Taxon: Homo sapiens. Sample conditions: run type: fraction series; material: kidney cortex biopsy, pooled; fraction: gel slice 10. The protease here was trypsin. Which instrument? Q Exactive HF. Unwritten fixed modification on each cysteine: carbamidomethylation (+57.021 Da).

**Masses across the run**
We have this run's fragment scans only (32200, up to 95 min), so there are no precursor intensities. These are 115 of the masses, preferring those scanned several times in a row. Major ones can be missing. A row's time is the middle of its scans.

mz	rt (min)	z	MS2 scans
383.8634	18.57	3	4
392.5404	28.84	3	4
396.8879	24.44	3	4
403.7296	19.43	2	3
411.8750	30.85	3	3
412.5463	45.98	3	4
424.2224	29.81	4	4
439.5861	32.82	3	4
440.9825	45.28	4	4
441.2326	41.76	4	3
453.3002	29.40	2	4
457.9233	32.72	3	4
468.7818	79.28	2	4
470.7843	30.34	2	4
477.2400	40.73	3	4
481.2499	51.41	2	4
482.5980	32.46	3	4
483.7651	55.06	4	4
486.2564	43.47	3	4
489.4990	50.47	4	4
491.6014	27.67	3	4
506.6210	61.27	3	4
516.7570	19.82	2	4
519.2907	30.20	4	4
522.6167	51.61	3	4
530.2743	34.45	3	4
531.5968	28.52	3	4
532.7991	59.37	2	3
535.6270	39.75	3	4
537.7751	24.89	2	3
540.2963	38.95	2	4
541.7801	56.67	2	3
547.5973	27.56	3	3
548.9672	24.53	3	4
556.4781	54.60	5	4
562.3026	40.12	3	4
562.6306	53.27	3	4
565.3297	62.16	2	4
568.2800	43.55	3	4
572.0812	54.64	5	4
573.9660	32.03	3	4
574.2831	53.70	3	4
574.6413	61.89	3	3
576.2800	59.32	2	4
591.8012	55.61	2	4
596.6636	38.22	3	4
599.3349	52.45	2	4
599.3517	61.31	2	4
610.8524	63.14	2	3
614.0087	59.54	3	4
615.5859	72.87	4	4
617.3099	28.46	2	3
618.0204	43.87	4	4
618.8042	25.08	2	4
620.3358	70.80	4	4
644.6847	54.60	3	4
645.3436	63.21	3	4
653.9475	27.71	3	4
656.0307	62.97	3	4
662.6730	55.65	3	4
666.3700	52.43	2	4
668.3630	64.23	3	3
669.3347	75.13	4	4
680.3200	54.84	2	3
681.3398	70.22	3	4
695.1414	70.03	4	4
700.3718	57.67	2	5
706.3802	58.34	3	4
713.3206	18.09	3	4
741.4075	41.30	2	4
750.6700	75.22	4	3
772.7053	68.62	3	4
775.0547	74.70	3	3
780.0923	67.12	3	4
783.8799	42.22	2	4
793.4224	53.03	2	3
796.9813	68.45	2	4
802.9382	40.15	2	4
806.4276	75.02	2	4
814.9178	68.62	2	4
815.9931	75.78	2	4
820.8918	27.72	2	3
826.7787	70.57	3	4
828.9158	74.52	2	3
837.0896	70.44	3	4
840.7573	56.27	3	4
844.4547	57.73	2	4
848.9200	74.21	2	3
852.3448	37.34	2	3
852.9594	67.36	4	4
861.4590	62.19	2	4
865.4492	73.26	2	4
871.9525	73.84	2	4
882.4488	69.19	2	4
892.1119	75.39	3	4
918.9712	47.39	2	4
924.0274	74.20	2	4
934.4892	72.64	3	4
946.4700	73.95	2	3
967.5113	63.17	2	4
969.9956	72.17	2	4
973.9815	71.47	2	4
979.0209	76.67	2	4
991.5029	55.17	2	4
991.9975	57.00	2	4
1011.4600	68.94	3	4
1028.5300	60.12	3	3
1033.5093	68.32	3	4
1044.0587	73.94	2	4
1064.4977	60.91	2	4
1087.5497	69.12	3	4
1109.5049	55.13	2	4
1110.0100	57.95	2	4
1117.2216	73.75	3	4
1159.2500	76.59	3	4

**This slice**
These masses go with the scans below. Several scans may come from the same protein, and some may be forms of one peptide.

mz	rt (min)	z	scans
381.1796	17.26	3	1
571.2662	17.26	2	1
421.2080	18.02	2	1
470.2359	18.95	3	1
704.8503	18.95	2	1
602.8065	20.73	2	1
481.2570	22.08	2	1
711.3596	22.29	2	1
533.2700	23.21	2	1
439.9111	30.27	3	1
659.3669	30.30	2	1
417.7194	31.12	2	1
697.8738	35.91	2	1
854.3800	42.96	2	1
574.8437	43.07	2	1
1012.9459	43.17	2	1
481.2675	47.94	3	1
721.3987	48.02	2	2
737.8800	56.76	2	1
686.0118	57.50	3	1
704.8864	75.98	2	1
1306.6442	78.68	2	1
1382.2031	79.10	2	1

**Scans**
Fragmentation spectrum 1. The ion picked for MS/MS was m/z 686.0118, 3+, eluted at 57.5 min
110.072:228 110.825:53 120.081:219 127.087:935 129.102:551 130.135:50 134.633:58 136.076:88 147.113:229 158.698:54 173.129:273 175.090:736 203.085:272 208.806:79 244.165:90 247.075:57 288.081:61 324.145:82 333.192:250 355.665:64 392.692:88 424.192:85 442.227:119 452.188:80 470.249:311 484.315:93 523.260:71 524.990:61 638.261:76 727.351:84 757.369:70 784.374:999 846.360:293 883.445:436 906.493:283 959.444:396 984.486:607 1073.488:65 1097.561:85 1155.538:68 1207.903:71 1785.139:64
Peptide: AMDDGVKELLTVGQEHWK, probability 99%
Interpreted peaks: 110.072: immonium H, 129.102: y1-H2O, 147.113: y1, 175.090: a2, 203.085: b2, 247.075: internal MD, 288.081: internal DDG, 324.145: internal HW, 333.192: y2, 355.665: y5-NH3²⁺, 392.692: y6²⁺, 442.227: y7²⁺, 452.188: internal GQEH, 470.249: y3, 484.315: internal KELL, 727.351: y5, 784.374: y6, 846.360: b8, 883.445: y7, 959.444: b9, 984.486: y8, 1097.561: y9

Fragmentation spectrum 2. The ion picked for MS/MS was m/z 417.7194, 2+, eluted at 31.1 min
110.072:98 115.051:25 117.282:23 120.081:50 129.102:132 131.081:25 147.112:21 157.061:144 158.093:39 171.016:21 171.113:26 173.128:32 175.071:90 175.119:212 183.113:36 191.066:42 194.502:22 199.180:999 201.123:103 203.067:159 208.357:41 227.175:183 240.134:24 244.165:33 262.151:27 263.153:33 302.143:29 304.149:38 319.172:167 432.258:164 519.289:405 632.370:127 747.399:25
Peptide: SDLSLGSR, probability 99%
Interpreted peaks: 158.093: y1-NH3, 171.113: internal LG, 173.128: internal LS-CO, 175.071: a2, 175.119: y1, 183.113: internal LS-H2O, 201.123: internal LS, 203.067: b2, 262.151: y2, 302.143: y3-NH3, 319.172: y3, 432.258: y4, 519.289: y5, 632.370: y6, 747.399: y7

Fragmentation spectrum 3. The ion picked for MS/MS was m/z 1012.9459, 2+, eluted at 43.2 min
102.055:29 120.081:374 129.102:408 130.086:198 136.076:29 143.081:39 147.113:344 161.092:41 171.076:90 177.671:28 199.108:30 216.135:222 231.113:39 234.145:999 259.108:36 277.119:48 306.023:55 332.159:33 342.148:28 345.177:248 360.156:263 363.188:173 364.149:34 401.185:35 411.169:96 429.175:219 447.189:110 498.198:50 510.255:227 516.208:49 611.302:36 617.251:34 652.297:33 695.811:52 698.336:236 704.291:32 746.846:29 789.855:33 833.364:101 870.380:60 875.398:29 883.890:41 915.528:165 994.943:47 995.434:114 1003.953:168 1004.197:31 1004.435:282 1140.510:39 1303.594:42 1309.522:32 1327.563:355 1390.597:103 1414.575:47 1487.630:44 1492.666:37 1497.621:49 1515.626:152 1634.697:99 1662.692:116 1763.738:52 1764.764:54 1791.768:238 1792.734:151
Peptide: [-17.0265]-QFTSSTSYNRGDSTFESK, probability 99%
Interpreted peaks: 102.055: immonium E, 120.081: immonium F, 129.102: y1-H2O, 130.086: y1-NH3, 136.076: immonium Y, 147.113: y1, 216.135: y2-H2O, 231.113: a2, 234.145: y2, 259.108: b2, 277.119: internal FE, 332.159: a3, 342.148: b3-H2O, 345.177: y3-H2O, 360.156: b3, 363.188: y3, 364.149: internal FES, 429.175: b4-H2O, 447.189: b4, 510.255: y4, 516.208: b5-H2O, 611.302: y5, 617.251: b6-H2O, 652.297: y11²⁺, 695.811: y12²⁺, 698.336: y6, 704.291: b7-H2O, 789.855: y14²⁺, 833.364: y15²⁺, 870.380: y8, 875.398: y16-NH3²⁺, 883.890: y16²⁺, 1003.953: precursor-H2O²⁺, 1004.435: precursor-NH3²⁺, 1140.510: y10, 1303.594: y11, 1309.522: b12-H2O, 1327.563: b12, 1390.597: y12, 1414.575: b13, 1487.630: a14, 1497.621: b14-H2O, 1515.626: b14, 1634.697: a15, 1662.692: b15, 1763.738: a16, 1791.768: b16

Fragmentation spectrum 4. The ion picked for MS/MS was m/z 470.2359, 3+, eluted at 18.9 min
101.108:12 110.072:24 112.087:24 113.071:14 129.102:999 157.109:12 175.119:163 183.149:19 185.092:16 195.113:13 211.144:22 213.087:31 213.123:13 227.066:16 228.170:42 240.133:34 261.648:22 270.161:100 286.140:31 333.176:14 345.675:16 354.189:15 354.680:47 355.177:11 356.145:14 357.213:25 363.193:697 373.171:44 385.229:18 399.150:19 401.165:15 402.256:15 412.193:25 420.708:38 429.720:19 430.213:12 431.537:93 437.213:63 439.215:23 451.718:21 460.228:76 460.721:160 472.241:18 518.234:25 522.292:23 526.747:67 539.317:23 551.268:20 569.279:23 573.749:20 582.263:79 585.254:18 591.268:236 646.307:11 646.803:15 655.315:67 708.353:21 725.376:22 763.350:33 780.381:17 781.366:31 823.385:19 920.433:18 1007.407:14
Peptide: VKEDPDGEHARR, probability 99%
Interpreted peaks: 101.108: immonium K, 110.072: immonium H, 112.087: immonium R-NH3, 157.109: y1-H2O, 175.119: y1, 185.092: internal DP-CO, 211.144: b2-NH3, 213.087: internal DP, 228.170: b2, 261.648: y4-NH3²⁺, 270.161: y4²⁺, 354.189: y6-H2O²⁺, 354.680: y6-NH3²⁺, 357.213: b3, 363.193: y6²⁺, 373.171: internal KED, 385.229: y3-NH3, 399.150: internal PDGE, 402.256: y3, 412.193: y7-NH3²⁺, 420.708: y7²⁺, 437.213: y11³⁺, 460.228: y8-H2O²⁺, 460.721: y8-NH3²⁺, 472.241: b4, 518.234: y9-NH3²⁺, 522.292: y4-NH3, 526.747: y9²⁺, 539.317: y4, 582.263: y10-H2O²⁺, 591.268: y10²⁺, 646.307: y11-H2O²⁺, 646.803: y11-NH3²⁺, 655.315: y11²⁺, 708.353: y6-NH3, 725.376: y6, 823.385: y7-NH3, 920.433: y8-NH3

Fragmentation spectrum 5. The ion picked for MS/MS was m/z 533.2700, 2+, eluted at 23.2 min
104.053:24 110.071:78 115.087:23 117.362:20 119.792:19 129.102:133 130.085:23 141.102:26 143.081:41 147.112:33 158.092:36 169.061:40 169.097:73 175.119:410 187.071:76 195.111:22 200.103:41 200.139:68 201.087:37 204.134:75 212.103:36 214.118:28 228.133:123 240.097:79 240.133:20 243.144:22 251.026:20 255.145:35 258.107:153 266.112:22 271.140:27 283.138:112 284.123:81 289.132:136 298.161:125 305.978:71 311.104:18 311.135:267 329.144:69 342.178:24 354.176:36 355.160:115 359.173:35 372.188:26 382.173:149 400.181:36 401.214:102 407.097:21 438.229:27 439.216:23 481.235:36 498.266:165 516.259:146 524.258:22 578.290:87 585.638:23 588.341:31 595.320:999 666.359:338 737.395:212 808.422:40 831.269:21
Peptide: EGAAAAPPPER, probability 99%
Interpreted peaks: 115.087: internal AA-CO, 141.102: internal AP-CO, 143.081: internal AA, 158.092: y1-NH3, 169.061: b2-H2O, 169.097: internal AP, 175.119: y1, 187.071: b2, 195.111: internal PP, 200.103: internal GAA, 214.118: internal AAA, 240.097: b3-H2O, 240.133: internal AAP, 258.107: b3, 271.140: internal GAAA, 298.161: y5²⁺, 311.135: b4-H2O, 329.144: b4, 372.188: a5, 382.173: b5-H2O, 400.181: b5, 401.214: y3, 481.235: y4-NH3, 498.266: y4, 524.258: precursor-H2O²⁺, 578.290: y5-NH3, 595.320: y5, 666.359: y6, 737.395: y7, 808.422: y8

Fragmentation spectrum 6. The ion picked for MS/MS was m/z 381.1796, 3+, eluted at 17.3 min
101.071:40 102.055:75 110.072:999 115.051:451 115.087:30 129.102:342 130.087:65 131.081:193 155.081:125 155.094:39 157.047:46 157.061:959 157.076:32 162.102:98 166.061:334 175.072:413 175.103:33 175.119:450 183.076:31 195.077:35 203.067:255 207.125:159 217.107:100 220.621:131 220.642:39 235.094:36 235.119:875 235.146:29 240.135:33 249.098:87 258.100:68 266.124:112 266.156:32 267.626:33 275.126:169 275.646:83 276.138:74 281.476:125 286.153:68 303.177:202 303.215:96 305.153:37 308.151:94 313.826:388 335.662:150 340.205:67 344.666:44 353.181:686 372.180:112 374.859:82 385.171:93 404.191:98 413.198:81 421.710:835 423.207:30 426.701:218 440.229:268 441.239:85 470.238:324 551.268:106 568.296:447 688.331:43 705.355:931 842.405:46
Peptide: SDPHHQHQR, probability 99%
Interpreted peaks: 101.071: immonium Q, 110.072: immonium H, 175.072: a2, 175.119: y1, 203.067: b2, 207.125: internal PH-CO, 220.621: y3²⁺, 235.119: internal PH, 266.124: internal HQ, 275.126: internal HH, 276.138: y4-NH3²⁺, 281.476: y6³⁺, 286.153: y2-NH3, 303.177: y2, 313.826: y7³⁺, 344.666: y5-NH3²⁺, 353.181: y5²⁺, 372.180: internal PHH, 413.198: y6-NH3²⁺, 421.710: y6²⁺, 423.207: y3-NH3, 470.238: y7²⁺, 551.268: y4-NH3, 568.296: y4, 688.331: y5-NH3, 705.355: y5, 842.405: y6

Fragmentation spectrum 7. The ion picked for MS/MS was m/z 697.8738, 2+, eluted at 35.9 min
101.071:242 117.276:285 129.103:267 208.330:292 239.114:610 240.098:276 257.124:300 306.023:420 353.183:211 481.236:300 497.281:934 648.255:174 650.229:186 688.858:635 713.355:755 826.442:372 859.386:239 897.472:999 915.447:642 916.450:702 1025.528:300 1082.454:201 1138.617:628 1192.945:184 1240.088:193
Peptide: QQLQALSEPQPR, probability 99%
Interpreted peaks: 101.071: a1, 239.114: b2-H2O, 240.098: b2-NH3, 257.124: b2, 353.183: b3-NH3, 481.236: b4-NH3, 497.281: y4, 713.355: y6, 826.442: y7, 897.472: y8, 1025.528: y9, 1138.617: y10

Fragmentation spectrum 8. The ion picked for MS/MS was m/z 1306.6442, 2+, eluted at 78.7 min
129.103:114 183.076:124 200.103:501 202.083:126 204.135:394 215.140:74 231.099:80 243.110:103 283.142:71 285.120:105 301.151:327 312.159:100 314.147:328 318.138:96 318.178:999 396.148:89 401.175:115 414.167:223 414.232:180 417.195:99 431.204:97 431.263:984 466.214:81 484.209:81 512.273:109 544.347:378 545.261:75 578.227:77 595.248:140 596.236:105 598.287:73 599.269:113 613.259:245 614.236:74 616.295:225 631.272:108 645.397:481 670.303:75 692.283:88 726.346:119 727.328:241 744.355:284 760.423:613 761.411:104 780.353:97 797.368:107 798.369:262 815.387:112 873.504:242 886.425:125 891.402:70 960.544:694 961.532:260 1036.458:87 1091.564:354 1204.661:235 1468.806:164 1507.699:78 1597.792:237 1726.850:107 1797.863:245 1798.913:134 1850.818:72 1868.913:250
Peptide: AQNSTELAAEEYTLMSIDTIINGK, probability 99%
Interpreted peaks: 129.103: y1-H2O, 183.076: b2-NH3, 200.103: b2, 202.083: internal NS, 204.135: y2, 215.140: internal TL, 231.099: internal TE, 243.110: internal QN, 301.151: y3-NH3, 314.147: b3, 318.178: y3, 401.175: b4, 414.232: y4-NH3, 417.195: internal SIDT, 431.263: y4, 484.209: b5-H2O, 544.347: y5, 613.259: b6-H2O, 614.236: b6-NH3, 631.272: b6, 645.397: y6, 726.346: b7-H2O, 727.328: b7-NH3, 744.355: b7, 760.423: y7, 797.368: b8-H2O, 798.369: b8-NH3, 815.387: b8, 873.504: y8, 886.425: b9, 960.544: y9, 1091.564: y10, 1204.661: y11, 1597.792: y14, 1726.850: y15, 1797.863: y16, 1868.913: y17

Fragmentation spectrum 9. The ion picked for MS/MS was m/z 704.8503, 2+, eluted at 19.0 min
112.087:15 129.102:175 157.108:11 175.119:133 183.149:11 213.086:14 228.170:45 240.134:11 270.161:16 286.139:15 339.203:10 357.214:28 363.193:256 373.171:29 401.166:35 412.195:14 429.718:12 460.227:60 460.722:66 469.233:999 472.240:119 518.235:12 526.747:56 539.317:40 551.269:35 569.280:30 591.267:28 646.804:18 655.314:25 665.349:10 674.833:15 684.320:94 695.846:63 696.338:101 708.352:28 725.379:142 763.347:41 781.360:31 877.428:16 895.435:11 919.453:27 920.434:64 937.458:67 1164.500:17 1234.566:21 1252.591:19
The same neutral mass as scan 4, at another charge and at about the same time. The peaks in common include that scan's b4, y1, y4, y6, y6²⁺, y9²⁺, y10²⁺ and y11²⁺.
Peptide: VKEDPDGEHARR, probability 99%
Interpreted peaks: 112.087: immonium R-NH3, 157.108: y1-H2O, 175.119: y1, 213.086: internal DP, 228.170: b2, 339.203: b3-H2O, 357.214: b3, 363.193: y6²⁺, 373.171: internal KED, 412.195: y7-NH3²⁺, 460.227: y8-H2O²⁺, 460.722: y8-NH3²⁺, 469.233: y8²⁺, 472.240: b4, 518.235: y9-NH3²⁺, 526.747: y9²⁺, 539.317: y4, 591.267: y10²⁺, 646.804: y11-NH3²⁺, 655.314: y11²⁺, 684.320: b6, 695.846: precursor-H2O²⁺, 696.338: precursor-NH3²⁺, 708.352: y6-NH3, 725.379: y6, 919.453: y8-H2O, 920.434: y8-NH3, 937.458: y8, 1164.500: y10-NH3

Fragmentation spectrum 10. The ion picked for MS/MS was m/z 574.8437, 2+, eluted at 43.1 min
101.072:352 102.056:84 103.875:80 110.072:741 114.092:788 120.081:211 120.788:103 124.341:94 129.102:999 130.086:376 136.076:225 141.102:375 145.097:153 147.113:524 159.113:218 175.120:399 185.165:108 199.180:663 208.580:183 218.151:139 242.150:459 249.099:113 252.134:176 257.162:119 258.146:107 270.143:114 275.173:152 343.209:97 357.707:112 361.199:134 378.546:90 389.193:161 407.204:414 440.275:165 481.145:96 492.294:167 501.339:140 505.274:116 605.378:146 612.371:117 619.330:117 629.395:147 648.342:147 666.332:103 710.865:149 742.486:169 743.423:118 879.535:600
Peptide: [+42.0106]-VQHIQLLQK, probability 85%
Interpreted peaks: 101.072: immonium Q, 110.072: immonium H, 114.092: a1, 129.102: y1-H2O, 130.086: y1-NH3, 147.113: y1, 242.150: a2, 252.134: b2-H2O, 257.162: y2-H2O, 258.146: y2-NH3, 270.143: b2, 275.173: y2, 389.193: b3-H2O, 407.204: b3, 440.275: y7²⁺, 492.294: internal HIQL, 501.339: y4, 612.371: y5-NH3, 629.395: y5, 648.342: b5, 742.486: y6, 743.423: b6-H2O, 879.535: y7

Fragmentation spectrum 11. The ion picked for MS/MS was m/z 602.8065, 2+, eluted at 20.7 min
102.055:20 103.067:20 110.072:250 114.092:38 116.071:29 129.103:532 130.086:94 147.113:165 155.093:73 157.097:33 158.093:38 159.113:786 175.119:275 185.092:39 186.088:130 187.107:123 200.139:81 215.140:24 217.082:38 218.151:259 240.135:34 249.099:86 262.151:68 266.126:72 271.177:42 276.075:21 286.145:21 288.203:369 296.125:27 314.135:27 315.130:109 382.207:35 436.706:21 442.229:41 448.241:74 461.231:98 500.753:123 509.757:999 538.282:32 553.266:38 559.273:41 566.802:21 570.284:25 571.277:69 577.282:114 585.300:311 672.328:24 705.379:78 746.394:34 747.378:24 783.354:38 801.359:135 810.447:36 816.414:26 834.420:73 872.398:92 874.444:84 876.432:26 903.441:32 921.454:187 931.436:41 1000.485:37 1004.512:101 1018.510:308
Peptide: SVPSEKETEAK, probability 99%
Interpreted peaks: 102.055: immonium E, 129.103: y1-H2O, 130.086: y1-NH3, 147.113: y1, 157.097: internal PS-CO, 159.113: a2, 185.092: internal PS, 187.107: b2, 200.139: y2-H2O, 217.082: internal SE, 218.151: y2, 296.125: internal PSE-H2O, 314.135: internal PSE, 442.229: internal PSEK, 448.241: y4, 461.231: y8²⁺, 500.753: y9-H2O²⁺, 509.757: y9²⁺, 559.273: y5-H2O, 571.277: internal PSEKE, 577.282: y5, 705.379: y6, 816.414: y7-H2O, 834.420: y7, 903.441: y8-H2O, 921.454: y8, 1018.510: y9

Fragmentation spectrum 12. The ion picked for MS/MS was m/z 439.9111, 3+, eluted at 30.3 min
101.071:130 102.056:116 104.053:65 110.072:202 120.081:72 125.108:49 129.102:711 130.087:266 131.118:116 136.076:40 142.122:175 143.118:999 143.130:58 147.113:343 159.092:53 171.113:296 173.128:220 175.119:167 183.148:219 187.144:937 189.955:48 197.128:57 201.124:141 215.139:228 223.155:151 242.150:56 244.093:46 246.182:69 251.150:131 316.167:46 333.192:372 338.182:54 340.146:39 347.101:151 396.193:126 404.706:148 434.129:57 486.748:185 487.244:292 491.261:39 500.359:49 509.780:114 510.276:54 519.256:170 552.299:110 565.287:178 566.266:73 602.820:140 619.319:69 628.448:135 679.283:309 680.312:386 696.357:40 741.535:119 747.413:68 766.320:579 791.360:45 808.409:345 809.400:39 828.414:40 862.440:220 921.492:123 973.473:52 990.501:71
Peptide: ITLQDKQNMVK, probability 99%
Interpreted peaks: 101.071: immonium Q, 104.053: immonium M, 129.102: y1-H2O, 130.087: y1-NH3, 147.113: y1, 187.144: a2, 197.128: b2-H2O, 215.139: b2, 246.182: y2, 486.748: y8-H2O²⁺, 487.244: y8-NH3²⁺, 491.261: y4, 552.299: y9²⁺, 602.820: y10²⁺, 619.319: y5, 747.413: y6, 862.440: y7, 973.473: y8-NH3, 990.501: y8
Probably co-isolated: GLEPLKNNNYR (3+, m/z 439.90): 171.113: b2, 175.119: y1, 338.182: y2, 566.266: y4, 680.312: y5, 808.409: y6, 921.492: y7

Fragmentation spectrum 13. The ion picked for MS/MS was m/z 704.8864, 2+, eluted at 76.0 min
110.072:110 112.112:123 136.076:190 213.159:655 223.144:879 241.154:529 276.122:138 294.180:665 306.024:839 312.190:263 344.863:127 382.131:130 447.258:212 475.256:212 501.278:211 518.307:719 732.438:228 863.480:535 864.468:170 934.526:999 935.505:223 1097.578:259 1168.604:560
Peptide: not identified

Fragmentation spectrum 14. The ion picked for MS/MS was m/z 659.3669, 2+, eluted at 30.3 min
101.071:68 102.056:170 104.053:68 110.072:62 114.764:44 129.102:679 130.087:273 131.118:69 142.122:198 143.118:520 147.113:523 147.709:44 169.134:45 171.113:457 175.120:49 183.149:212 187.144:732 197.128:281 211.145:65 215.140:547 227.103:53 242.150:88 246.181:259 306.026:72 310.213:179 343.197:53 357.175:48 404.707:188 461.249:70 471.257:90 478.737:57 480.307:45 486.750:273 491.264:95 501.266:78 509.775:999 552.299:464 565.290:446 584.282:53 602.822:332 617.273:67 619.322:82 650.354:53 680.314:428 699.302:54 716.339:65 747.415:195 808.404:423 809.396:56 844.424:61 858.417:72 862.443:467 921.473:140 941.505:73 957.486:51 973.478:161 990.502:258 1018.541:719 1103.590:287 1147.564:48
Same neutral mass as scan 12, in a different charge state and at about the same time. Recurring here: that scan's y2, y4, y5, y6, y7, y8, y9²⁺ and y10²⁺.
Peptide: ITLQDKQNMVK, probability 99%
Interpreted peaks: 101.071: immonium Q, 104.053: immonium M, 129.102: y1-H2O, 130.087: y1-NH3, 147.113: y1, 187.144: a2, 197.128: b2-H2O, 215.140: b2, 242.150: internal LQ, 246.181: y2, 310.213: b3-H2O, 343.197: internal TLQ, 357.175: internal LQD, 471.257: b8²⁺, 486.750: y8-H2O²⁺, 491.264: y4, 552.299: y9²⁺, 602.822: y10²⁺, 619.322: y5, 650.354: precursor-H2O²⁺, 747.415: y6, 844.424: y7-H2O, 862.443: y7, 941.505: b8, 973.478: y8-NH3, 990.502: y8, 1103.590: y9

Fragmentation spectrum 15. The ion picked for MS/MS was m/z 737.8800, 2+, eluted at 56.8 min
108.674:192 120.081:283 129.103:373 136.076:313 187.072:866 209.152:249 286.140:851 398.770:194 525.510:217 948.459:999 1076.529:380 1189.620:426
Peptide: DAVLQGMFYFRK, probability 90%
Interpreted peaks: 120.081: immonium F, 129.103: y1-H2O, 136.076: immonium Y, 187.072: b2, 286.140: b3, 948.459: y7, 1076.529: y8, 1189.620: y9

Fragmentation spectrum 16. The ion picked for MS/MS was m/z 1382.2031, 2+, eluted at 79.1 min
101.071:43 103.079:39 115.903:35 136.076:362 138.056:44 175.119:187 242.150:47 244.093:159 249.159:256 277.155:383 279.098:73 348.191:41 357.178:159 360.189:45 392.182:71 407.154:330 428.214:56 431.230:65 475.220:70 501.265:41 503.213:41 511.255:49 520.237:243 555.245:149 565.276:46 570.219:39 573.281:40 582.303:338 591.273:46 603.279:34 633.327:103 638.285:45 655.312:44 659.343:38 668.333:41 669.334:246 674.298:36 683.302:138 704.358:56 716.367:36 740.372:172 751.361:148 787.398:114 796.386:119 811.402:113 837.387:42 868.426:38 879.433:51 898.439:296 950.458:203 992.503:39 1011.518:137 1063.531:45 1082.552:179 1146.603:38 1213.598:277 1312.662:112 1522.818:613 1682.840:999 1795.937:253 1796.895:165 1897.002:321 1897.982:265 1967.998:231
Peptide: YLYDQLATICPIVMALSAASPFYR, probability 99%
Interpreted peaks: 101.071: immonium Q, 136.076: immonium Y, 175.119: y1, 242.150: internal QL, 244.093: internal DQ, 249.159: a2, 277.155: b2, 279.098: internal YD, 357.178: internal DQL, 392.182: internal LYD, 407.154: internal YDQ, 428.214: internal DQLA, 520.237: internal LYDQ, 555.245: b4, 565.276: y4-NH3, 582.303: y4, 655.312: a5, 669.334: y5, 683.302: b5, 740.372: y6, 796.386: b6, 811.402: y7, 898.439: y8, 950.458: b8-H2O, 1011.518: y9, 1063.531: b9-H2O, 1082.552: y10, 1213.598: y11, 1312.662: y12, 1522.818: y14, 1682.840: y15, 1795.937: y16, 1897.002: y17, 1967.998: y18

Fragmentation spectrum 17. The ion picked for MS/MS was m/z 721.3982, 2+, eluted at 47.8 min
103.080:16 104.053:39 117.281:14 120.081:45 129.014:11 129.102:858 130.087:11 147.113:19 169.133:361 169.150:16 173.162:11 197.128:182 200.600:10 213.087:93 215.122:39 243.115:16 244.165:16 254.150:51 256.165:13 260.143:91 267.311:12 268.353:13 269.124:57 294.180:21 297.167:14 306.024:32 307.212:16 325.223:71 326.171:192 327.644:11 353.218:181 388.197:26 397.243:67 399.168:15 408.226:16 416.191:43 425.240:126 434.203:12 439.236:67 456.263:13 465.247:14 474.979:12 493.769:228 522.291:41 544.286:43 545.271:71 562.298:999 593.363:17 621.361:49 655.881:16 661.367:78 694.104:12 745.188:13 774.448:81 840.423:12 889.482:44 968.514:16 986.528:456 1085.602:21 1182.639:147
Peptide: MKPVPDLVPGNFK, probability 99%
Interpreted peaks: 104.053: immonium M, 120.081: immonium F, 129.102: y1-H2O, 130.087: y1-NH3, 147.113: y1, 169.133: internal PV-CO, 197.128: internal PV, 213.087: internal PD, 243.115: b2-NH3, 254.150: internal VPG, 260.143: b2, 269.124: internal PGN, 294.180: y2, 325.223: internal KPV, 326.171: internal PDL, 408.226: y3, 416.191: internal PGNF, 425.240: internal VPDL, 439.236: b4-NH3, 456.263: b4, 465.247: y4, 493.769: y9²⁺, 522.291: internal PVPDL, 545.271: y5-NH3, 562.298: y5, 621.361: internal PVPDLV, 655.881: y12²⁺, 661.367: y6, 774.448: y7, 889.482: y8, 968.514: y9-H2O, 986.528: y9, 1085.602: y10, 1182.639: y11

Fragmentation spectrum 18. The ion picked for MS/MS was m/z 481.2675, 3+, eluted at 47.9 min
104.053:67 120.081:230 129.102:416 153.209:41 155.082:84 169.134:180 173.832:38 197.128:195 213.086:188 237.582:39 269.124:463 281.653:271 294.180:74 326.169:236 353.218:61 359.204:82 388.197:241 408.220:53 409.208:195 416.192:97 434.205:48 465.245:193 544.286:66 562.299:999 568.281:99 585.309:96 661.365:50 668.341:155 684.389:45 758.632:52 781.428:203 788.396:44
The same neutral mass as scan 17, in a different charge state and at about the same time. Shared peaks include scan 17's y2, y3, y4, y5 and y6.
Peptide: MKPVPDLVPGNFK, probability 99%
Interpreted peaks: 104.053: immonium M, 120.081: immonium F, 129.102: y1-H2O, 155.082: internal PG, 169.134: internal PV-CO, 197.128: internal PV, 213.086: internal PD, 269.124: internal PGN, 281.653: y5²⁺, 294.180: y2, 326.169: internal PDL, 408.220: y3, 409.208: internal PVPD, 416.192: internal PGNF, 465.245: y4, 562.299: y5, 661.365: y6, 668.341: b6, 781.428: b7

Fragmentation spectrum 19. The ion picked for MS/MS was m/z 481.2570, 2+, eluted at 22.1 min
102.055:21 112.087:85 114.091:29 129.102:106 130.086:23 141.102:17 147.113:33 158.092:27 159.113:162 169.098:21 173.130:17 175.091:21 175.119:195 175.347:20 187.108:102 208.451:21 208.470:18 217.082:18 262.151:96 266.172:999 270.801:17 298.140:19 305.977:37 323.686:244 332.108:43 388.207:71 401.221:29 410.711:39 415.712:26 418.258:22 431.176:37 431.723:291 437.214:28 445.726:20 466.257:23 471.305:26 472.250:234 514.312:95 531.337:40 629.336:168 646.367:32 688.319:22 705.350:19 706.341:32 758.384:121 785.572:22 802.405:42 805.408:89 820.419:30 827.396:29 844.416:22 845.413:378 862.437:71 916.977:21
Peptide: VSEDLRSR, probability 99%
Interpreted peaks: 102.055: immonium E, 112.087: immonium R-NH3, 158.092: y1-NH3, 159.113: a2, 169.098: b2-H2O, 175.119: y1, 187.108: b2, 217.082: internal SE, 262.151: y2, 266.172: y4²⁺, 298.140: b3-H2O, 323.686: y5²⁺, 332.108: internal SED, 388.207: y6²⁺, 401.221: y3-NH3, 431.176: b4, 431.723: y7²⁺, 472.250: precursor-H2O²⁺, 514.312: y4-NH3, 531.337: y4, 629.336: y5-NH3, 646.367: y5, 758.384: y6-NH3, 845.413: y7-NH3, 862.437: y7

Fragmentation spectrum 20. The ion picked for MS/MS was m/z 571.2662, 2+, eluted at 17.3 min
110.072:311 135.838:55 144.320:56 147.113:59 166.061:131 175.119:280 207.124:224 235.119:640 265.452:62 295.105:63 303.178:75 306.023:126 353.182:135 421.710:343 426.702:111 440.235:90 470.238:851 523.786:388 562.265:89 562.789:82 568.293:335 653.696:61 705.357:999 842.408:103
The same neutral mass as scan 6, in a different charge state and at about the same time. The peaks in common include that scan's y1, y2, y4, y5, y5²⁺, y6, y6²⁺ and y7²⁺.
Peptide: SDPHHQHQR, probability 99%
Interpreted peaks: 110.072: immonium H, 175.119: y1, 207.124: internal PH-CO, 235.119: internal PH, 303.178: y2, 353.182: y5²⁺, 421.710: y6²⁺, 440.235: y3, 470.238: y7²⁺, 562.265: precursor-H2O²⁺, 568.293: y4, 705.357: y5, 842.408: y6

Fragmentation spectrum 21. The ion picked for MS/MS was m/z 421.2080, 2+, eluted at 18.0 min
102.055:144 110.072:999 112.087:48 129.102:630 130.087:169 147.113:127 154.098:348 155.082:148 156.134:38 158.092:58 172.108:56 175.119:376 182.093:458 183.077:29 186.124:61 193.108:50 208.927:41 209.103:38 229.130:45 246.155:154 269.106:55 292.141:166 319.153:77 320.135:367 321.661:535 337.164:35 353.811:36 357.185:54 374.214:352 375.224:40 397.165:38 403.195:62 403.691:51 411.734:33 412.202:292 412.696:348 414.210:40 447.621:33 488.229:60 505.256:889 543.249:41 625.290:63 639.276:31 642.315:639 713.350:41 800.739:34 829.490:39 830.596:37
Peptide: QAHMQAR, probability 99%
Interpreted peaks: 110.072: immonium H, 112.087: immonium R-NH3, 158.092: y1-NH3, 172.108: a2, 175.119: y1, 182.093: b2-H2O, 183.077: b2-NH3, 209.103: internal AH, 229.130: y2-NH3, 246.155: y2, 269.106: internal HM, 319.153: b3-H2O, 320.135: b3-NH3, 321.661: y5²⁺, 337.164: b3, 357.185: y6²⁺, 374.214: y3, 397.165: internal HMQ, 412.202: precursor-H2O²⁺, 412.696: precursor-NH3²⁺, 488.229: y4-NH3, 505.256: y4, 625.290: y5-NH3, 642.315: y5, 713.350: y6

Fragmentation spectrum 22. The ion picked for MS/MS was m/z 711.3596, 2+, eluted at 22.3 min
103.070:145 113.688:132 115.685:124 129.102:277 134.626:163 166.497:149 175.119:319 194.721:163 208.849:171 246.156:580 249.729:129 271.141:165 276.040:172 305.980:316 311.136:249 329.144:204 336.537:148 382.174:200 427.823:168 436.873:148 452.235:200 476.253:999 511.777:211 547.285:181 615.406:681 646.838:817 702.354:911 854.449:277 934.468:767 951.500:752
Compared with scan 5, this peptide measures about 356.18 Da heavier. The peaks in common include that scan's b4 and y1. Shifted by that mass, divided by the ion's charge: scan 5's y4 to 854.449 (y7 here), y5 to 951.500 (y8 here), y5²⁺ to 476.253 (y8²⁺ here).
Peptide: EGAAAAPPPEREAR, probability 99%
Interpreted peaks: 175.119: y1, 246.156: y2, 271.141: internal GAAA, 311.136: b4-H2O, 329.144: b4, 382.174: b5-H2O, 476.253: y8²⁺, 511.777: y9²⁺, 547.285: y10²⁺, 646.838: y13²⁺, 702.354: precursor-H2O²⁺, 854.449: y7, 934.468: y8-NH3, 951.500: y8

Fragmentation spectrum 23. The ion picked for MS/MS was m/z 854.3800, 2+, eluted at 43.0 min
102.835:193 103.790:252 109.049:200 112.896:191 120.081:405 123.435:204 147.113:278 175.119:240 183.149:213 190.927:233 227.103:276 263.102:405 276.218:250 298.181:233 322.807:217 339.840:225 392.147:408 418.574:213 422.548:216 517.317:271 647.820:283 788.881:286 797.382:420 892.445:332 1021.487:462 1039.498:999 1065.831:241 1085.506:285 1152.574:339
Peptide: none found

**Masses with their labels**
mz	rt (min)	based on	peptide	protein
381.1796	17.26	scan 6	SDPHHQHQR	AHCYL2
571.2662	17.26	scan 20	SDPHHQHQR	AHCYL2
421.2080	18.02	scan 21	QAHMQAR	DPP3
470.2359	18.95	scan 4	VKEDPDGEHARR	HNRNPM
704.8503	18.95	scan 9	VKEDPDGEHARR	HNRNPM
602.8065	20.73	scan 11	SVPSEKETEAK	SLC22A13
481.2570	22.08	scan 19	VSEDLRSR	FGA
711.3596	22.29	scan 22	EGAAAAPPPEREAR	ERMP1
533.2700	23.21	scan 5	EGAAAAPPPER	ERMP1
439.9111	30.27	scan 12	ITLQDKQNMVK	SNX9
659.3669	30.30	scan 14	ITLQDKQNMVK	SNX9
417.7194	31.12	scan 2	SDLSLGSR	SNX18
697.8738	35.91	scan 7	QQLQALSEPQPR	GOLM1
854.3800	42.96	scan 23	no label	-
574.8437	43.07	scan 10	[+42.0106]-VQHIQLLQK	FGA
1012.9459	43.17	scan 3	[-17.0265]-QFTSSTSYNRGDSTFESK	FGA
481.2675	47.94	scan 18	MKPVPDLVPGNFK	FGA
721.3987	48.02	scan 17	MKPVPDLVPGNFK	FGA
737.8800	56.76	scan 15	DAVLQGMFYFRK	GCLC
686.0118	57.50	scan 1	AMDDGVKELLTVGQEHWK	SNX9
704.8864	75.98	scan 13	no label	-
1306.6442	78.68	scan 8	AQNSTELAAEEYTLMSIDTIINGK	GCLC
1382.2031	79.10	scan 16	YLYDQLATICPIVMALSAASPFYR	GCLC

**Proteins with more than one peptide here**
- Scans 1, 12 and 14: 2 peptides of Sorting nexin-9 (SNX9, Q9Y5X1). These scans cover residues 408-425 and 529-539 of its 595 residues.
- Scans 3, 10, 17, 18 and 19: 4 peptides of Fibrinogen alpha chain (FGA, P02671). These scans cover residues 130-137, 149-157, 226-238 and 582-599 of its 866 residues.
- Scans 5 and 22: 2 peptides of Endoplasmic reticulum metallopeptidase 1 (ERMP1, Q7Z2K6). These scans cover residues 21-34 of its 904 residues.
- Scans 8, 15 and 16: 3 peptides of Glutamate--cysteine ligase catalytic subunit (GCLC, P48506). These scans cover residues 264-287, 477-488 and 504-527 of its 637 residues.